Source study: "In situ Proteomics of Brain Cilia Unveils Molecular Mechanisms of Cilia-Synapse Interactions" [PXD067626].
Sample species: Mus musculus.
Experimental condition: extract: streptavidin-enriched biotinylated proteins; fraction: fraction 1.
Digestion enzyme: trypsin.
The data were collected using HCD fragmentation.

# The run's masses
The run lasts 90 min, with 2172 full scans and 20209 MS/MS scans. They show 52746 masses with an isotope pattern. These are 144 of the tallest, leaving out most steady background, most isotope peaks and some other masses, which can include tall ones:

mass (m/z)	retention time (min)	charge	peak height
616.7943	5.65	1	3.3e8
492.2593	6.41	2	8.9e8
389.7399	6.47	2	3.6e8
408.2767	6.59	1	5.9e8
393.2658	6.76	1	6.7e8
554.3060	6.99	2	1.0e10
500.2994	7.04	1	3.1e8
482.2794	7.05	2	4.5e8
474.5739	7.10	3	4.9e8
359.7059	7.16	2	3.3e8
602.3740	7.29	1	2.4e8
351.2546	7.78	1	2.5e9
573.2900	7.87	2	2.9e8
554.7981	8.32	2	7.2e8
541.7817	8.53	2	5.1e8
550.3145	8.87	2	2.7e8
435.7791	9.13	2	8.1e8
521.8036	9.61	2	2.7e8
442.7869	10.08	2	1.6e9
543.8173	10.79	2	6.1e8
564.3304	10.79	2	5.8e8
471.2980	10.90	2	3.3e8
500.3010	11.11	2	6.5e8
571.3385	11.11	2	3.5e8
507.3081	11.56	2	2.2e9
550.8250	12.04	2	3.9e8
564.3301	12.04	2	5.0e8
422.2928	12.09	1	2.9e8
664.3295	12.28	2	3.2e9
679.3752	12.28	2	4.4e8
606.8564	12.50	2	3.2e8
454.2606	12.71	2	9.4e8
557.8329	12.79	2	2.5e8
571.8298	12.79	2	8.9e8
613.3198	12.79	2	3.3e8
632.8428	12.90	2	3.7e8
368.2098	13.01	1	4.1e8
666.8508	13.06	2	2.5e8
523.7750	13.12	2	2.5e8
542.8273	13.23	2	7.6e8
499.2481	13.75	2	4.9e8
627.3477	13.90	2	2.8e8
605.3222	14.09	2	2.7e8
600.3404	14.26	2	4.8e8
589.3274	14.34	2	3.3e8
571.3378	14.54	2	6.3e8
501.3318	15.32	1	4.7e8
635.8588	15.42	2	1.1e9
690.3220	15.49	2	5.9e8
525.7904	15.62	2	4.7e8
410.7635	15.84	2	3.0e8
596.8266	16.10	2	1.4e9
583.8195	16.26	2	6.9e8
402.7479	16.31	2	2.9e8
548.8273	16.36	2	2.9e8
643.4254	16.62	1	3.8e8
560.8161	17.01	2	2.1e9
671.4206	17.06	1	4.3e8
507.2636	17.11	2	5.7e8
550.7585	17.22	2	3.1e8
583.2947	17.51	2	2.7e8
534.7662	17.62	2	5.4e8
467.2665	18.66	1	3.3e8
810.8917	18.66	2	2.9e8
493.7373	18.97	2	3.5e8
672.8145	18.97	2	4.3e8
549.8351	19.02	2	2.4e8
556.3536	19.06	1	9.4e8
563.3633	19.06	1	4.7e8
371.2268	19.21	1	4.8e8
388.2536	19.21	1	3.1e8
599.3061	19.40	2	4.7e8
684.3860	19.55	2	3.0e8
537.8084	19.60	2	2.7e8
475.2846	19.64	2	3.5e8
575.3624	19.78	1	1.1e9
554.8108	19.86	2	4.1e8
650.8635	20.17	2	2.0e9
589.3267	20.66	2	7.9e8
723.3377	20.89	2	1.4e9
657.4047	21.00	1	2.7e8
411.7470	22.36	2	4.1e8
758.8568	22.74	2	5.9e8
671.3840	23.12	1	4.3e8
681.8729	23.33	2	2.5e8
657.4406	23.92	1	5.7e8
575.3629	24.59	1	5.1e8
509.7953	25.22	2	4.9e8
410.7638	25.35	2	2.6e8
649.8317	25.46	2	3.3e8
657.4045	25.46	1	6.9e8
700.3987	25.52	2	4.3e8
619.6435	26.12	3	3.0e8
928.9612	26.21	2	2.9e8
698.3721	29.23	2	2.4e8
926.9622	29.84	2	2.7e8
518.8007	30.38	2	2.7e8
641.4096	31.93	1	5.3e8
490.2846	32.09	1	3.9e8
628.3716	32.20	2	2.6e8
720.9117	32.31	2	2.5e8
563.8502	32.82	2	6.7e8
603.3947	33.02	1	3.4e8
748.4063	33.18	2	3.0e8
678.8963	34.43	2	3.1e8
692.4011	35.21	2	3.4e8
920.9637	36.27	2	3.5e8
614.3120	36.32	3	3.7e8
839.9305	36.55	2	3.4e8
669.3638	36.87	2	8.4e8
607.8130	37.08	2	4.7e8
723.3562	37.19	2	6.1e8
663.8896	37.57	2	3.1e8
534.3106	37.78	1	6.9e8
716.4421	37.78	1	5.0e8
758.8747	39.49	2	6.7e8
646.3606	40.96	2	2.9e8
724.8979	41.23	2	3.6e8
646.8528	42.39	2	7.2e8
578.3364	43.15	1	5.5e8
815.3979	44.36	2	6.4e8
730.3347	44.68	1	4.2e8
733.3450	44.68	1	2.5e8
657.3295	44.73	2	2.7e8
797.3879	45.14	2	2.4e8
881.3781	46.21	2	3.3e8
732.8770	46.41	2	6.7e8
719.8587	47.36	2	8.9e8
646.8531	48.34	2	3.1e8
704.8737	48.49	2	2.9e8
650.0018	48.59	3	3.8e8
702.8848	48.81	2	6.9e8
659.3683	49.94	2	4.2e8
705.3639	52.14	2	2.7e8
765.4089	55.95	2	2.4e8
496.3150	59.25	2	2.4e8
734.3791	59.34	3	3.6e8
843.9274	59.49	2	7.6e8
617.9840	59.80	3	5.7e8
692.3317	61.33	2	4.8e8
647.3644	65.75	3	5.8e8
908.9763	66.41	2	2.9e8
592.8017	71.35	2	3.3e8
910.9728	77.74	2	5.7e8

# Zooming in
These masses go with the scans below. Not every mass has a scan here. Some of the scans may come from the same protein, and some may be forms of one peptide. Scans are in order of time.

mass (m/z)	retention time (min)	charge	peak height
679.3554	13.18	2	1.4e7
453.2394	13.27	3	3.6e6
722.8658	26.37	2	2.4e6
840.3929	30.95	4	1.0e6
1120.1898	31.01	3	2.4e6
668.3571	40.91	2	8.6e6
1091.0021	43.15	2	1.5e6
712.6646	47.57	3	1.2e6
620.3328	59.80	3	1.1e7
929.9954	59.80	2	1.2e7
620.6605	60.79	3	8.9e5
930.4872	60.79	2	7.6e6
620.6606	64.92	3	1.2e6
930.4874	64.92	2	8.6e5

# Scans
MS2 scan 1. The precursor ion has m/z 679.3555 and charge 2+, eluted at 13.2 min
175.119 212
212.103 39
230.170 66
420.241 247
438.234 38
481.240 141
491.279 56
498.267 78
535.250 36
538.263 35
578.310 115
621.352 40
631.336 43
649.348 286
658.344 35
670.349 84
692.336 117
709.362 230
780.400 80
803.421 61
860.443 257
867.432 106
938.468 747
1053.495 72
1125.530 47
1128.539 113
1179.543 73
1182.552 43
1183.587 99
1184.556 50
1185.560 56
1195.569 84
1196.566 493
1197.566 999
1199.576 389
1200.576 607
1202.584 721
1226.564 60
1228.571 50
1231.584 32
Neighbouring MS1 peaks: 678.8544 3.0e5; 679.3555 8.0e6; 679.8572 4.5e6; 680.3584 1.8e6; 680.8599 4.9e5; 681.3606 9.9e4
Peptide: (+304.21)-DASAPGGPPER - 99%
Protein: Endoplasmic reticulum junction formation protein lunapark (Lnpk, Q7TQ95)
Peak annotations: 175.119 (y1) | 212.103 (int PGG) | 420.241 (b1) | 481.240 (y4-NH3) | 491.279 (b2) | 498.267 (y4) | 535.250 (int PGGPPE) | 538.263 (y5-NH3) | 578.310 (b3) | 621.352 (a4) | 631.336 (b4-H2O) | 649.348 (b4) | 670.349 (p-H2O^2+) | 692.336 (y7-NH3) | 709.362 (y7) | 780.400 (y8) | 803.421 (b6) | 860.443 (b7) | 867.432 (y9) | 938.468 (y10) | 1183.587 (b10)

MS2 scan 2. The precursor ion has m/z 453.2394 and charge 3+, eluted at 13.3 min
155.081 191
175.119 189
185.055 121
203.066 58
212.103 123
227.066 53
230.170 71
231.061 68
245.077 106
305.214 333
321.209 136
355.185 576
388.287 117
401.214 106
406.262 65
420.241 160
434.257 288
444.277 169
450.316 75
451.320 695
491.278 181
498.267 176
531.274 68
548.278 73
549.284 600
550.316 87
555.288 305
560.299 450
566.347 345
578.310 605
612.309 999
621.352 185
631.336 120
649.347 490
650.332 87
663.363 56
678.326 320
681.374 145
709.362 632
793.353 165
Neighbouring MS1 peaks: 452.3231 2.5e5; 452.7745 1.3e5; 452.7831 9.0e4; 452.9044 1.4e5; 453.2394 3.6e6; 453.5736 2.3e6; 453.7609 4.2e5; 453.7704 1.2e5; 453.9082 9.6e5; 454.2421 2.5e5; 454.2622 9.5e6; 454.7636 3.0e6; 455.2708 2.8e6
The same neutral mass as scan 1, in a different charge state and at about the same time. Recurring here: scan 1's b1, b2, b3, b4, y1, y4 and y7.
Peptide: (+304.21)-DASAPGGPPER - 99%
Protein: Endoplasmic reticulum junction formation protein lunapark (Lnpk, Q7TQ95)
Peak annotations: 155.081 (int PG) | 175.119 (y1) | 212.103 (int PGG) | 305.214 (cleaved tag) | 355.185 (y7^2+) | 401.214 (y3) | 420.241 (b1) | 491.278 (b2) | 498.267 (y4) | 550.316 (a3) | 555.288 (y5) | 560.299 (b3-H2O) | 578.310 (b3) | 612.309 (y6) | 621.352 (a4) | 631.336 (b4-H2O) | 649.347 (b4) | 709.362 (y7)

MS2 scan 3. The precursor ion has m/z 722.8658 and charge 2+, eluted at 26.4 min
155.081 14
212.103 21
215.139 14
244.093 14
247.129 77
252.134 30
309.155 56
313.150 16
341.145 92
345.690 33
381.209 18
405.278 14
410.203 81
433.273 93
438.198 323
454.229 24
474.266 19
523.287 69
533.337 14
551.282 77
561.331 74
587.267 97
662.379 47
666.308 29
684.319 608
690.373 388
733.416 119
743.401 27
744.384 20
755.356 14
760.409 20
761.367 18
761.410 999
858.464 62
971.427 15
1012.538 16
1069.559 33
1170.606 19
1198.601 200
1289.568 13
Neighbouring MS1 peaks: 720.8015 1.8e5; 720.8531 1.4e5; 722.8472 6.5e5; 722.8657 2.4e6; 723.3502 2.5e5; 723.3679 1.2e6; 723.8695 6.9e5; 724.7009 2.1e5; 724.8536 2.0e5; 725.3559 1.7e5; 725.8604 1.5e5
Peptide: (+304.21)-QQEAPPGGEID - 99%
Protein: Ethanolamine-phosphate cytidylyltransferase (Pcyt2, Q922E4)
Peak annotations: 155.081 (int PG) | 212.103 (int PGG) | 244.093 (int GGE) | 247.129 (y2) | 252.134 (int PPG) | 309.155 (int PPGG) | 341.145 (int PGGE) | 405.278 (a1) | 433.273 (b1) | 438.198 (int PPGGE) | 454.229 (int PGGEI) | 533.337 (a2) | 551.282 (int PPGGEI) | 561.331 (b2) | 587.267 (y6) | 662.379 (a3) | 666.308 (y7-H2O) | 684.319 (y7) | 690.373 (b3) | 733.416 (a4) | 743.401 (b4-H2O) | 744.384 (b4-NH3) | 755.356 (y8) | 761.410 (b4) | 858.464 (b5) | 1012.538 (b7) | 1069.559 (b8) | 1170.606 (a9) | 1198.601 (b9)

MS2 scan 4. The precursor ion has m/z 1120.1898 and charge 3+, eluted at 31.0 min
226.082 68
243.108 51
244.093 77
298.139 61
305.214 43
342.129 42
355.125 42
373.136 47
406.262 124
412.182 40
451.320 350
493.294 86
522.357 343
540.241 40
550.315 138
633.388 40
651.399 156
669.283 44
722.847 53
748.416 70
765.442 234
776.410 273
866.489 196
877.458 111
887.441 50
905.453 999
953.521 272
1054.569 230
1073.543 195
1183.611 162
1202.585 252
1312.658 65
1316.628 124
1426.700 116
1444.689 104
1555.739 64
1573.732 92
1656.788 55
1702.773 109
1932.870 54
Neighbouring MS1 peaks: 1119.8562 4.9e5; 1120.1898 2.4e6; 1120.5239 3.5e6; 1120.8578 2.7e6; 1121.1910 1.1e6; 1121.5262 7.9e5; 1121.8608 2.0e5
Peptide: (+304.21)-TSGPEEPAENQEETENEETSTNEAK(+304.21) - 99%
Protein: Endoplasmic reticulum junction formation protein lunapark (Lnpk, Q7TQ95)
Peak annotations: 226.082 (int EN-H2O) | 243.108 (int NQ) | 244.093 (int EN) | 298.139 (int EPA) | 305.214 (cleaved tag) | 355.125 (int ENE-H2O) | 373.136 (int ENE) | 406.262 (b1) | 412.182 (int PAEN) | 451.320 (y1) | 493.294 (b2) | 522.357 (y2) | 540.241 (int PAENQ) | 550.315 (b3) | 633.388 (y3-H2O) | 651.399 (y3) | 669.283 (int PAENQE) | 748.416 (y4-NH3) | 765.442 (y4) | 776.410 (b5) | 866.489 (y5) | 877.458 (a6) | 887.441 (b6-H2O) | 905.453 (b6) | 953.521 (y6) | 1054.569 (y7) | 1073.543 (b8) | 1183.611 (y8) | 1202.585 (b9) | 1312.658 (y9) | 1316.628 (b10) | 1426.700 (y10) | 1444.689 (b11) | 1555.739 (y11) | 1573.732 (b12) | 1656.788 (y12) | 1702.773 (b13) | 1932.870 (b15)

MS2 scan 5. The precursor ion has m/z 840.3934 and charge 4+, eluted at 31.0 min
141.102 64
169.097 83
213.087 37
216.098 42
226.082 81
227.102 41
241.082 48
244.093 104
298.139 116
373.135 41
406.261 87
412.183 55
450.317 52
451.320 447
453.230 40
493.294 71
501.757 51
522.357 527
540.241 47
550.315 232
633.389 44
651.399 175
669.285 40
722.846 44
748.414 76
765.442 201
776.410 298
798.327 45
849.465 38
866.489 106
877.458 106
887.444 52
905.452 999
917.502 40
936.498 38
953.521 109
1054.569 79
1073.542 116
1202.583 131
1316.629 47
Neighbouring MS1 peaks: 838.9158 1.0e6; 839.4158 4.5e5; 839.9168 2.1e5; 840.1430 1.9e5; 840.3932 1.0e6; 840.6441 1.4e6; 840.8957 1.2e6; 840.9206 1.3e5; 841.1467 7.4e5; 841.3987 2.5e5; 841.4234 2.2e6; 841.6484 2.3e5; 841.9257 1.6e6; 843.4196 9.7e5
The same neutral mass as scan 4, in a different charge state and at about the same time. The peaks in common include scan 4's b10, y1, y2, y3, y4, y5, y6 and y7.
Peptide: (+304.21)-TSGPEEPAENQEETENEETSTNEAK(+304.21) - 99%
Protein: Endoplasmic reticulum junction formation protein lunapark (Lnpk, Q7TQ95)
Peak annotations: 141.102 (int PA-CO) | 169.097 (int PA) | 216.098 (int TN) | 226.082 (int EN-H2O) | 227.102 (int PE) | 244.093 (int EN) | 298.139 (int EPA) | 373.135 (int ENE) | 406.261 (b1) | 412.183 (int PAEN) | 451.320 (y1) | 493.294 (b2) | 522.357 (y2) | 540.241 (int PAENQ) | 550.315 (b3) | 633.389 (y3-H2O) | 651.399 (y3) | 669.285 (int PAENQE) | 748.414 (y4-NH3) | 765.442 (y4) | 776.410 (b5) | 849.465 (y5-NH3) | 866.489 (y5) | 877.458 (a6) | 887.444 (b6-H2O) | 905.452 (b6) | 936.498 (y6-NH3) | 953.521 (y6) | 1054.569 (y7) | 1073.542 (b8) | 1202.583 (b9) | 1316.629 (b10)

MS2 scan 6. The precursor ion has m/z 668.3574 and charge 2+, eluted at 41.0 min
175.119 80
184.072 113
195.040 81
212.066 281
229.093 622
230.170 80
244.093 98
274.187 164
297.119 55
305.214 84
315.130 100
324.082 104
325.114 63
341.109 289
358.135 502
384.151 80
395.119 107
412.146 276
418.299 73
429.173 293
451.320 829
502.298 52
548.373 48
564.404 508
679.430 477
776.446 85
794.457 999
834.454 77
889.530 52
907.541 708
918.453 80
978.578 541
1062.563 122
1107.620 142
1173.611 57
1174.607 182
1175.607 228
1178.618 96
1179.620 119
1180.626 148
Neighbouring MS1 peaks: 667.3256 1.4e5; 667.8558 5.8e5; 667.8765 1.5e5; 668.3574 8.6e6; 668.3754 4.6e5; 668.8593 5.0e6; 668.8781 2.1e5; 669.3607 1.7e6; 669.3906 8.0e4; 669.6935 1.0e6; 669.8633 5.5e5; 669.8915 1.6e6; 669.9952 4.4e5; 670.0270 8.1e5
Peptide: NNEALDDLK(+304.21) - 99%
Protein: Endoplasmic reticulum junction formation protein lunapark (Lnpk, Q7TQ95)
Peak annotations: 212.066 (b2-NH3) | 229.093 (b2) | 244.093 (int NE) | 297.119 (int NEA-H2O) | 305.214 (cleaved tag) | 315.130 (int NEA) | 341.109 (b3-NH3) | 358.135 (b3) | 412.146 (b4-NH3) | 429.173 (b4) | 451.320 (y1) | 564.404 (y2) | 679.430 (y3) | 776.446 (y4-H2O) | 794.457 (y4) | 889.530 (y5-H2O) | 907.541 (y5) | 978.578 (y6) | 1107.620 (y7)

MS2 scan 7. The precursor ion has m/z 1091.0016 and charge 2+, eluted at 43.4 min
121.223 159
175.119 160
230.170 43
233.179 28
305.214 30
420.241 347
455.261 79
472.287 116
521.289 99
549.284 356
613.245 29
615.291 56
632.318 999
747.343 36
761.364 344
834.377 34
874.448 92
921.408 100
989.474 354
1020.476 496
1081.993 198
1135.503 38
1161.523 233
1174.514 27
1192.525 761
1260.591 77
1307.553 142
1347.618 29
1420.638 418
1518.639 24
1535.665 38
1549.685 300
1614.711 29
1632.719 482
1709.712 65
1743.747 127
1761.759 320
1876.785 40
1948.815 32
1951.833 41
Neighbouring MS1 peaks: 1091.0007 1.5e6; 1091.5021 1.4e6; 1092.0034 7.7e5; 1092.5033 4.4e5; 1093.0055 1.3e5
Peptide: (+304.21)-DEPDIDGDVSSDC(+57.02)PTVR - 99%
Protein: WD repeat-containing protein 37 (Wdr37, Q8CBE3)
Peak annotations: 175.119 (y1) | 305.214 (cleaved tag) | 420.241 (b1) | 455.261 (y4-NH3) | 472.287 (y4) | 521.289 (a2) | 549.284 (b2) | 613.245 (int PDIDGD) | 615.291 (y5-NH3) | 632.318 (y5) | 747.343 (y6) | 761.364 (b4) | 834.377 (y7) | 874.448 (b5) | 921.408 (y8) | 989.474 (b6) | 1020.476 (y9) | 1081.993 (p-H2O^2+) | 1135.503 (y10) | 1161.523 (b8) | 1174.514 (y11-H2O) | 1192.525 (y11) | 1260.591 (b9) | 1307.553 (y12) | 1347.618 (b10) | 1420.638 (y13) | 1518.639 (y14-NH3) | 1535.665 (y14) | 1549.685 (b12) | 1614.711 (y15-H2O) | 1632.719 (y15) | 1709.712 (b13) | 1743.747 (y16-H2O) | 1761.759 (y16)

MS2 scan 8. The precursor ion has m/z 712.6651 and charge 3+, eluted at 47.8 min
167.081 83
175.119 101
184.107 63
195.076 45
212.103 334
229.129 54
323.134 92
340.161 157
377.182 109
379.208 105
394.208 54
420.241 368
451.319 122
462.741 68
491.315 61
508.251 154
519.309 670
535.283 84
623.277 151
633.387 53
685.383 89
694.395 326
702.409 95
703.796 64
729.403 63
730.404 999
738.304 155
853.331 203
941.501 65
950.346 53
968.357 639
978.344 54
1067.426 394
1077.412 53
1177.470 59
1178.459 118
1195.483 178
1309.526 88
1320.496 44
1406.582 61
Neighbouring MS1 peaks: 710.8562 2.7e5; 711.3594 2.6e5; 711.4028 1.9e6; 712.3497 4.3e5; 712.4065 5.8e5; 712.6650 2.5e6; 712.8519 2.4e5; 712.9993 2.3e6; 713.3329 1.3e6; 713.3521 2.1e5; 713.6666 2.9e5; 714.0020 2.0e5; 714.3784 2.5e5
Peptide: (+304.21)-DVPNPNQVDDDDEGFR - 99%
Protein: Nuclear cap-binding protein subunit 1 (Ncbp1, Q3UYV9)
Peak annotations: 175.119 (y1) | 184.107 (int PN-CO) | 212.103 (int PN) | 340.161 (int PNQ) | 379.208 (y3) | 420.241 (b1) | 491.315 (a2) | 508.251 (y4) | 519.309 (b2) | 623.277 (y5) | 702.409 (a4) | 703.796 (y12^2+) | 730.404 (b4) | 738.304 (y6) | 853.331 (y7) | 941.501 (b6) | 950.346 (y8-H2O) | 968.357 (y8) | 1067.426 (y9) | 1177.470 (y10-H2O) | 1178.459 (y10-NH3) | 1195.483 (y10) | 1309.526 (y11) | 1406.582 (y12)

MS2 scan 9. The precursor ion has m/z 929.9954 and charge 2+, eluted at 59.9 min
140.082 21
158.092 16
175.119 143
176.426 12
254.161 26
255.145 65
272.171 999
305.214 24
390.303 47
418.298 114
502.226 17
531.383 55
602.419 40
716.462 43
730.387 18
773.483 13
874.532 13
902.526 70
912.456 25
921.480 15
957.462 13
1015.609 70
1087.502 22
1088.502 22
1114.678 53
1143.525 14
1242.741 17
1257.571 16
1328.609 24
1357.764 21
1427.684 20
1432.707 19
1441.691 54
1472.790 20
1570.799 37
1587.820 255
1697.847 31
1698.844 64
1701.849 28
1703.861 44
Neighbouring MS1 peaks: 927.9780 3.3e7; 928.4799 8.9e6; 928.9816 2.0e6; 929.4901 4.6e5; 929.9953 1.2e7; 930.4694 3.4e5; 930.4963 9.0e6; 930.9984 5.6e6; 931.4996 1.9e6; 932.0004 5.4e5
Peptide: (+304.21)-ILANGEIVQDDDPR - 99%
Protein: Protein FAM241B (Fam241b, Q9D882)
Peak annotations: 158.092 (y1-NH3) | 175.119 (y1) | 254.161 (y2-H2O) | 255.145 (y2-NH3) | 272.171 (y2) | 305.214 (cleaved tag) | 390.303 (a1) | 418.298 (b1) | 502.226 (y4) | 531.383 (b2) | 602.419 (b3) | 716.462 (b4) | 773.483 (b5) | 874.532 (a6) | 902.526 (b6) | 921.480 (p-NH3^2+) | 957.462 (y8) | 1015.609 (b7) | 1114.678 (b8) | 1143.525 (y10) | 1242.741 (b9) | 1257.571 (y11) | 1328.609 (y12) | 1357.764 (b10) | 1441.691 (y13) | 1472.790 (b11) | 1570.799 (b12-NH3) | 1587.820 (b12)

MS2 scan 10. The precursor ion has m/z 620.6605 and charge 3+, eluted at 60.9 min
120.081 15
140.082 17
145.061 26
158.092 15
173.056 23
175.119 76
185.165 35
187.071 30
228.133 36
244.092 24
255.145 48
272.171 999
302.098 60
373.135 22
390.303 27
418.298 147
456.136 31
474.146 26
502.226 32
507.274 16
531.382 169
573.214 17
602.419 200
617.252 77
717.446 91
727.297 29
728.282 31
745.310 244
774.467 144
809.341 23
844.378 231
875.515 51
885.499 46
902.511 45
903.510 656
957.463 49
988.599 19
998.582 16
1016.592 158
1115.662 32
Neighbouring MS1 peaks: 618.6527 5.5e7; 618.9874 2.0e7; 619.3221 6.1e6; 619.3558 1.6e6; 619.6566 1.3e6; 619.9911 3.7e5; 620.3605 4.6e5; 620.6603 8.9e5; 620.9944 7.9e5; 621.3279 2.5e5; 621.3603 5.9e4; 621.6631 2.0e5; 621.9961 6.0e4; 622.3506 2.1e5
Relative to scan 9, this peptide measures about 0.98 Da heavier. The peaks in common include scan 9's b1, b2, b3, y1, y2, y4 and y8. Shifted by that mass: that scan's b4 to 717.446, b5 to 774.467, b6 to 903.510, b7 to 1016.592, b8 to 1115.662.
Peptide: (+304.21)-ILAN(+0.98)GEIVQDDDPR - 99%
Protein: Protein FAM241B (Fam241b, Q9D882)
Peak annotations: 145.061 (int N(+0.98)G-CO) | 158.092 (y1-NH3) | 173.056 (int N(+0.98)G) | 175.119 (y1) | 187.071 (int AN(+0.98)) | 228.133 (int VQ) | 244.092 (int QD) | 255.145 (y2-NH3) | 272.171 (y2) | 302.098 (int N(+0.98)GE) | 373.135 (int AN(+0.98)GE) | 390.303 (a1) | 418.298 (b1) | 474.146 (int QDDD) | 502.226 (y4) | 531.382 (b2) | 602.419 (b3) | 617.252 (y5) | 717.446 (b4) | 727.297 (y6-H2O) | 728.282 (y6-NH3) | 745.310 (y6) | 774.467 (b5) | 844.378 (y7) | 875.515 (a6) | 885.499 (b6-H2O) | 903.510 (b6) | 957.463 (y8) | 988.599 (a7) | 998.582 (b7-H2O) | 1016.592 (b7) | 1115.662 (b8)

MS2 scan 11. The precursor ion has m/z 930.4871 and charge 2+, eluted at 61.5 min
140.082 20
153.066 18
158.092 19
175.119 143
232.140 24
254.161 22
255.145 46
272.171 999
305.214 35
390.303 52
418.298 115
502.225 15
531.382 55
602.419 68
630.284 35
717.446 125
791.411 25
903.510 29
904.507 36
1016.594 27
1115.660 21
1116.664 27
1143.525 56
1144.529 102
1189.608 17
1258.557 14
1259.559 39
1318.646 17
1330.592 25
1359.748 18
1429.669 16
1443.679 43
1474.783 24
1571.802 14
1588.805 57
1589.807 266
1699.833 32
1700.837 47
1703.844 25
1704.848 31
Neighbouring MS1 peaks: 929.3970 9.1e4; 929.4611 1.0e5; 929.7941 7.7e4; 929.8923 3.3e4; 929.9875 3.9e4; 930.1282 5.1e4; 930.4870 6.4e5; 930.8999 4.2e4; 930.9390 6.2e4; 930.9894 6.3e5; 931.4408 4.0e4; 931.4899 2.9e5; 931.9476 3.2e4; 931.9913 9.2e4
Same neutral mass as scan 10, in a different charge state. The peaks in common include that scan's b3, b4, b6, b7, b8, y1, y2 and y4.
Peptide: (+304.21)-ILAN(+0.98)GEIVQDDDPR - 99%
Protein: Protein FAM241B (Fam241b, Q9D882)
Peak annotations: 158.092 (y1-NH3) | 175.119 (y1) | 254.161 (y2-H2O) | 255.145 (y2-NH3) | 272.171 (y2) | 305.214 (cleaved tag) | 390.303 (a1) | 418.298 (b1) | 502.225 (y4) | 531.382 (b2) | 602.419 (b3) | 717.446 (b4) | 903.510 (b6) | 1016.594 (b7) | 1115.660 (b8) | 1116.664 (b8 M+1) | 1143.525 (y10) | 1258.557 (y11) | 1588.805 (b12)

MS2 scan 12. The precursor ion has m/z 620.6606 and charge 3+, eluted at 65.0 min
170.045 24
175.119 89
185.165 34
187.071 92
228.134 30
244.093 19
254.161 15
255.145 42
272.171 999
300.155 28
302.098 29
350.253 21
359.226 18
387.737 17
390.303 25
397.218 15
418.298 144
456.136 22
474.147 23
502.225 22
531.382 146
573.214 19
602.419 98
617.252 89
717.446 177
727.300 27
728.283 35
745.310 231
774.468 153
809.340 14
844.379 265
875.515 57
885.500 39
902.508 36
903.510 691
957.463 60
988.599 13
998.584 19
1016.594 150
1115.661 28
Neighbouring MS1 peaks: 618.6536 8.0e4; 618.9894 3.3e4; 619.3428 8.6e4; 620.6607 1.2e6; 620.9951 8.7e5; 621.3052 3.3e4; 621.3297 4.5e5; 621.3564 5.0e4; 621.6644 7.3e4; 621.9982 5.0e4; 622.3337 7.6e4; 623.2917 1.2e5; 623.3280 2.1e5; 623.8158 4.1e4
Same precursor as scan 10, but 4 min later. The peaks in common include that scan's b8, y1, y2, y4, y5, y6, y7 and y8.
Peptide: (+304.21)-ILAN(+0.98)GEIVQDDDPR - 99%
Protein: Protein FAM241B (Fam241b, Q9D882)
Peak annotations: 175.119 (y1) | 187.071 (int AN(+0.98)) | 228.134 (int VQ) | 244.093 (int QD) | 254.161 (y2-H2O) | 255.145 (y2-NH3) | 272.171 (y2) | 300.155 (int LAN(+0.98)) | 302.098 (int N(+0.98)GE) | 390.303 (a1) | 418.298 (b1) | 474.147 (int QDDD) | 502.225 (y4) | 531.382 (b2) | 602.419 (b3) | 617.252 (y5) | 717.446 (b4) | 727.300 (y6-H2O) | 728.283 (y6-NH3) | 745.310 (y6) | 774.468 (b5) | 844.379 (y7) | 875.515 (a6) | 885.500 (b6-H2O) | 903.510 (b6) | 957.463 (y8) | 988.599 (a7) | 998.584 (b7-H2O) | 1016.594 (b7) | 1115.661 (b8)

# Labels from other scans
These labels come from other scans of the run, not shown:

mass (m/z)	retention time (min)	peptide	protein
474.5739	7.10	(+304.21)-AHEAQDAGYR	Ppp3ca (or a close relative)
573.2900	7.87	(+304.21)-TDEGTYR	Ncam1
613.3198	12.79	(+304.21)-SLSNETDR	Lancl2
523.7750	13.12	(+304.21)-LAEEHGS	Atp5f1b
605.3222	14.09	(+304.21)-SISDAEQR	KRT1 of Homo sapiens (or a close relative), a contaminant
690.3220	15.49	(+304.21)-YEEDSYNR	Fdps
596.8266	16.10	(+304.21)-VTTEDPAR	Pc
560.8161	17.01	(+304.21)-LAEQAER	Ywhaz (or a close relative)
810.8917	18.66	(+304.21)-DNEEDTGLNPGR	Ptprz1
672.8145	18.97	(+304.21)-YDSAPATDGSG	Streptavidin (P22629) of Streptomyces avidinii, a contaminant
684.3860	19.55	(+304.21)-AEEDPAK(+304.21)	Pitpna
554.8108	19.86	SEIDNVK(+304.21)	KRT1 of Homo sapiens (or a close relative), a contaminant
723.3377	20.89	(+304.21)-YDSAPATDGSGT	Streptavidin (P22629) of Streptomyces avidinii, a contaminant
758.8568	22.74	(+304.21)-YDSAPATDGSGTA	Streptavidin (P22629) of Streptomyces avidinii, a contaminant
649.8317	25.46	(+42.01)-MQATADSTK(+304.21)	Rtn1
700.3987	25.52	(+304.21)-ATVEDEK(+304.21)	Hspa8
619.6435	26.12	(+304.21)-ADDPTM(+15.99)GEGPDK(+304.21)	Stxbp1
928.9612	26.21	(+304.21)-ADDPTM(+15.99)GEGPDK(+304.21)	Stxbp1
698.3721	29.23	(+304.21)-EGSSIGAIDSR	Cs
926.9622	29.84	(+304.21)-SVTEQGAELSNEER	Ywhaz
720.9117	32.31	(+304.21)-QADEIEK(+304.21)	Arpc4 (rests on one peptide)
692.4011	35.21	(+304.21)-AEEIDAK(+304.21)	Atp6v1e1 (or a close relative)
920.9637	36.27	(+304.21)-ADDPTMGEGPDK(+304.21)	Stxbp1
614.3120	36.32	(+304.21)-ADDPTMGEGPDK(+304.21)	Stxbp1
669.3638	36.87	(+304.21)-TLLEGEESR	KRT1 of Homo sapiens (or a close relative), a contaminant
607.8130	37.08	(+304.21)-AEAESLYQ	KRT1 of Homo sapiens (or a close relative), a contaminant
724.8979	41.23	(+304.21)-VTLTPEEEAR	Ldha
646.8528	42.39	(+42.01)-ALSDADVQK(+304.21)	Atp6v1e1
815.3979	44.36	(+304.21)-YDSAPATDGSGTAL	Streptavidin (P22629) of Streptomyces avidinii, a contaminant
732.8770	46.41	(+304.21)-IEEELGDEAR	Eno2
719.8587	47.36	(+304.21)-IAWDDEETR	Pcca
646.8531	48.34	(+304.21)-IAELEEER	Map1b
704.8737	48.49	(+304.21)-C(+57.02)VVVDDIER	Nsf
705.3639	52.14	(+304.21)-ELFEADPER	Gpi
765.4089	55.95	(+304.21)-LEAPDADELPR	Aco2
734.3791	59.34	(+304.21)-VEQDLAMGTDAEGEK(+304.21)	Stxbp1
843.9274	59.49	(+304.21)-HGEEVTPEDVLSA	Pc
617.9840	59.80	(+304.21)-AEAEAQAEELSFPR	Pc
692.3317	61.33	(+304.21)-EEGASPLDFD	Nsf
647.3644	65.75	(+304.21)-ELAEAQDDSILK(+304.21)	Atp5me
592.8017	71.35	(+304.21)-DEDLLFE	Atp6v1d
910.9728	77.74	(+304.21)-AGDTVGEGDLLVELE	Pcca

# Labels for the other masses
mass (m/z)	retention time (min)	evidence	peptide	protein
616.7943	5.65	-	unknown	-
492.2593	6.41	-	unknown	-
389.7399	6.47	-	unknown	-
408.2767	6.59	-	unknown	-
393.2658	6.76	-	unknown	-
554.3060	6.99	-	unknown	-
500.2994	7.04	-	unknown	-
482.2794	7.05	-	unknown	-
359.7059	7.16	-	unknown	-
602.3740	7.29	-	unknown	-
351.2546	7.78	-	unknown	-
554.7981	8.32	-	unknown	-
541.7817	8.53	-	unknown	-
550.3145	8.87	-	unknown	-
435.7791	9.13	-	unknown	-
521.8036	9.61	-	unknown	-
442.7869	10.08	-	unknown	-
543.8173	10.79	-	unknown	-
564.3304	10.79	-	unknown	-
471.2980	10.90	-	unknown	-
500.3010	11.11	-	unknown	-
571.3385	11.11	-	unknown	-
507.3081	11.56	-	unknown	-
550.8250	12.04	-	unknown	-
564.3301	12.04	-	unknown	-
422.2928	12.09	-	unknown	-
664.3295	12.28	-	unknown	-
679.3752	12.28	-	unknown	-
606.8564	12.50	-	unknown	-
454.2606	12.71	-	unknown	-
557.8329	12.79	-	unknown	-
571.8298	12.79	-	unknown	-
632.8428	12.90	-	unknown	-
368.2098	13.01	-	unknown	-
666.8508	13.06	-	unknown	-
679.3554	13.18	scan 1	(+304.21)-DASAPGGPPER	Lnpk
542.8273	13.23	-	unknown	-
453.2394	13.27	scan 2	(+304.21)-DASAPGGPPER	Lnpk
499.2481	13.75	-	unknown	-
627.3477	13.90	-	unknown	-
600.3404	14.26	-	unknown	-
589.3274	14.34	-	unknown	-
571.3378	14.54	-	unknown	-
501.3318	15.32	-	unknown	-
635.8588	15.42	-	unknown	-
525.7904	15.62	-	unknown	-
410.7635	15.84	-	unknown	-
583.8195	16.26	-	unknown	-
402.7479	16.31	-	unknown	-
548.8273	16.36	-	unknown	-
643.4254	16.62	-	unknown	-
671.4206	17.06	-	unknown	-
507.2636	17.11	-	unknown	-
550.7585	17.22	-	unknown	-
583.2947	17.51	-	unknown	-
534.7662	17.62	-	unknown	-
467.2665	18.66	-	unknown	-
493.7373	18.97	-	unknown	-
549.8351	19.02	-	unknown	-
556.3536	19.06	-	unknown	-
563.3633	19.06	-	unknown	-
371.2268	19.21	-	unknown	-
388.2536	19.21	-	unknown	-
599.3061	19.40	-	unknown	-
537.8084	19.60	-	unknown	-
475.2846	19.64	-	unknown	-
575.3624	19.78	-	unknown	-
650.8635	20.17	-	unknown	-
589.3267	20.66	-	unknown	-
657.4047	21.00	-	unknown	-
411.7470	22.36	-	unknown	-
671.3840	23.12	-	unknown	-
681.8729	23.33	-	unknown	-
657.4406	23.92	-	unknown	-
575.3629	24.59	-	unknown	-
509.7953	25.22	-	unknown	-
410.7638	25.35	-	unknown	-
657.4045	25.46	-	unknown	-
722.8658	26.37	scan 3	(+304.21)-QQEAPPGGEID	Pcyt2
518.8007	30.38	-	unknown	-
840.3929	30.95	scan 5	(+304.21)-TSGPEEPAENQEETENEETSTNEAK(+304.21)	Lnpk
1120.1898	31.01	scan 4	(+304.21)-TSGPEEPAENQEETENEETSTNEAK(+304.21)	Lnpk
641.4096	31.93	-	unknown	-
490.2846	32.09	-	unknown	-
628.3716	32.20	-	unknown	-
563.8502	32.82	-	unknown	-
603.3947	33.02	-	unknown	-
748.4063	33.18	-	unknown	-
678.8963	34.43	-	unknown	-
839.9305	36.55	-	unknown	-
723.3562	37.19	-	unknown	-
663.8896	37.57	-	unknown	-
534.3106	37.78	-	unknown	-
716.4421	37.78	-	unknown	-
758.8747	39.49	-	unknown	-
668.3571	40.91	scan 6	NNEALDDLK(+304.21)	Lnpk
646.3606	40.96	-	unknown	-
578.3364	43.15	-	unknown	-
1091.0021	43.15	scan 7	(+304.21)-DEPDIDGDVSSDC(+57.02)PTVR	Wdr37
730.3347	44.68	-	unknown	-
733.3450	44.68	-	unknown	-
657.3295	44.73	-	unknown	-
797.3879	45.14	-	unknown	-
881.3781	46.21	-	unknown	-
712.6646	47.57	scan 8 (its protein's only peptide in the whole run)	(+304.21)-DVPNPNQVDDDDEGFR	Ncbp1 (rests on one peptide)
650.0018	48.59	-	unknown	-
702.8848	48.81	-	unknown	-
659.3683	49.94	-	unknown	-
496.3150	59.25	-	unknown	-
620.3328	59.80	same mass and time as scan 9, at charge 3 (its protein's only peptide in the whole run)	(+304.21)-ILANGEIVQDDDPR	Fam241b (rests on one peptide)
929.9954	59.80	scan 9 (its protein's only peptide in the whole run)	(+304.21)-ILANGEIVQDDDPR	Fam241b (rests on one peptide)
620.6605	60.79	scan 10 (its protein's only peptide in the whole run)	(+304.21)-ILAN(+0.98)GEIVQDDDPR	Fam241b (rests on one peptide)
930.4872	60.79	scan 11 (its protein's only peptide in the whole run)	(+304.21)-ILAN(+0.98)GEIVQDDDPR	Fam241b (rests on one peptide)
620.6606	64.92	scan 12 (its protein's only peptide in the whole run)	(+304.21)-ILAN(+0.98)GEIVQDDDPR	Fam241b (rests on one peptide)
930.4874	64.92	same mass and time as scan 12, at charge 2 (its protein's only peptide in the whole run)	(+304.21)-ILAN(+0.98)GEIVQDDDPR	Fam241b (rests on one peptide)
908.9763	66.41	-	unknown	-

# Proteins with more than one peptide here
- Scans 1, 2, 4, 5 and 6: 3 peptides of Endoplasmic reticulum junction formation protein lunapark (Lnpk, Q7TQ95). These scans cover residues 105-113, 200-210 and 379-403 of its 425 residues.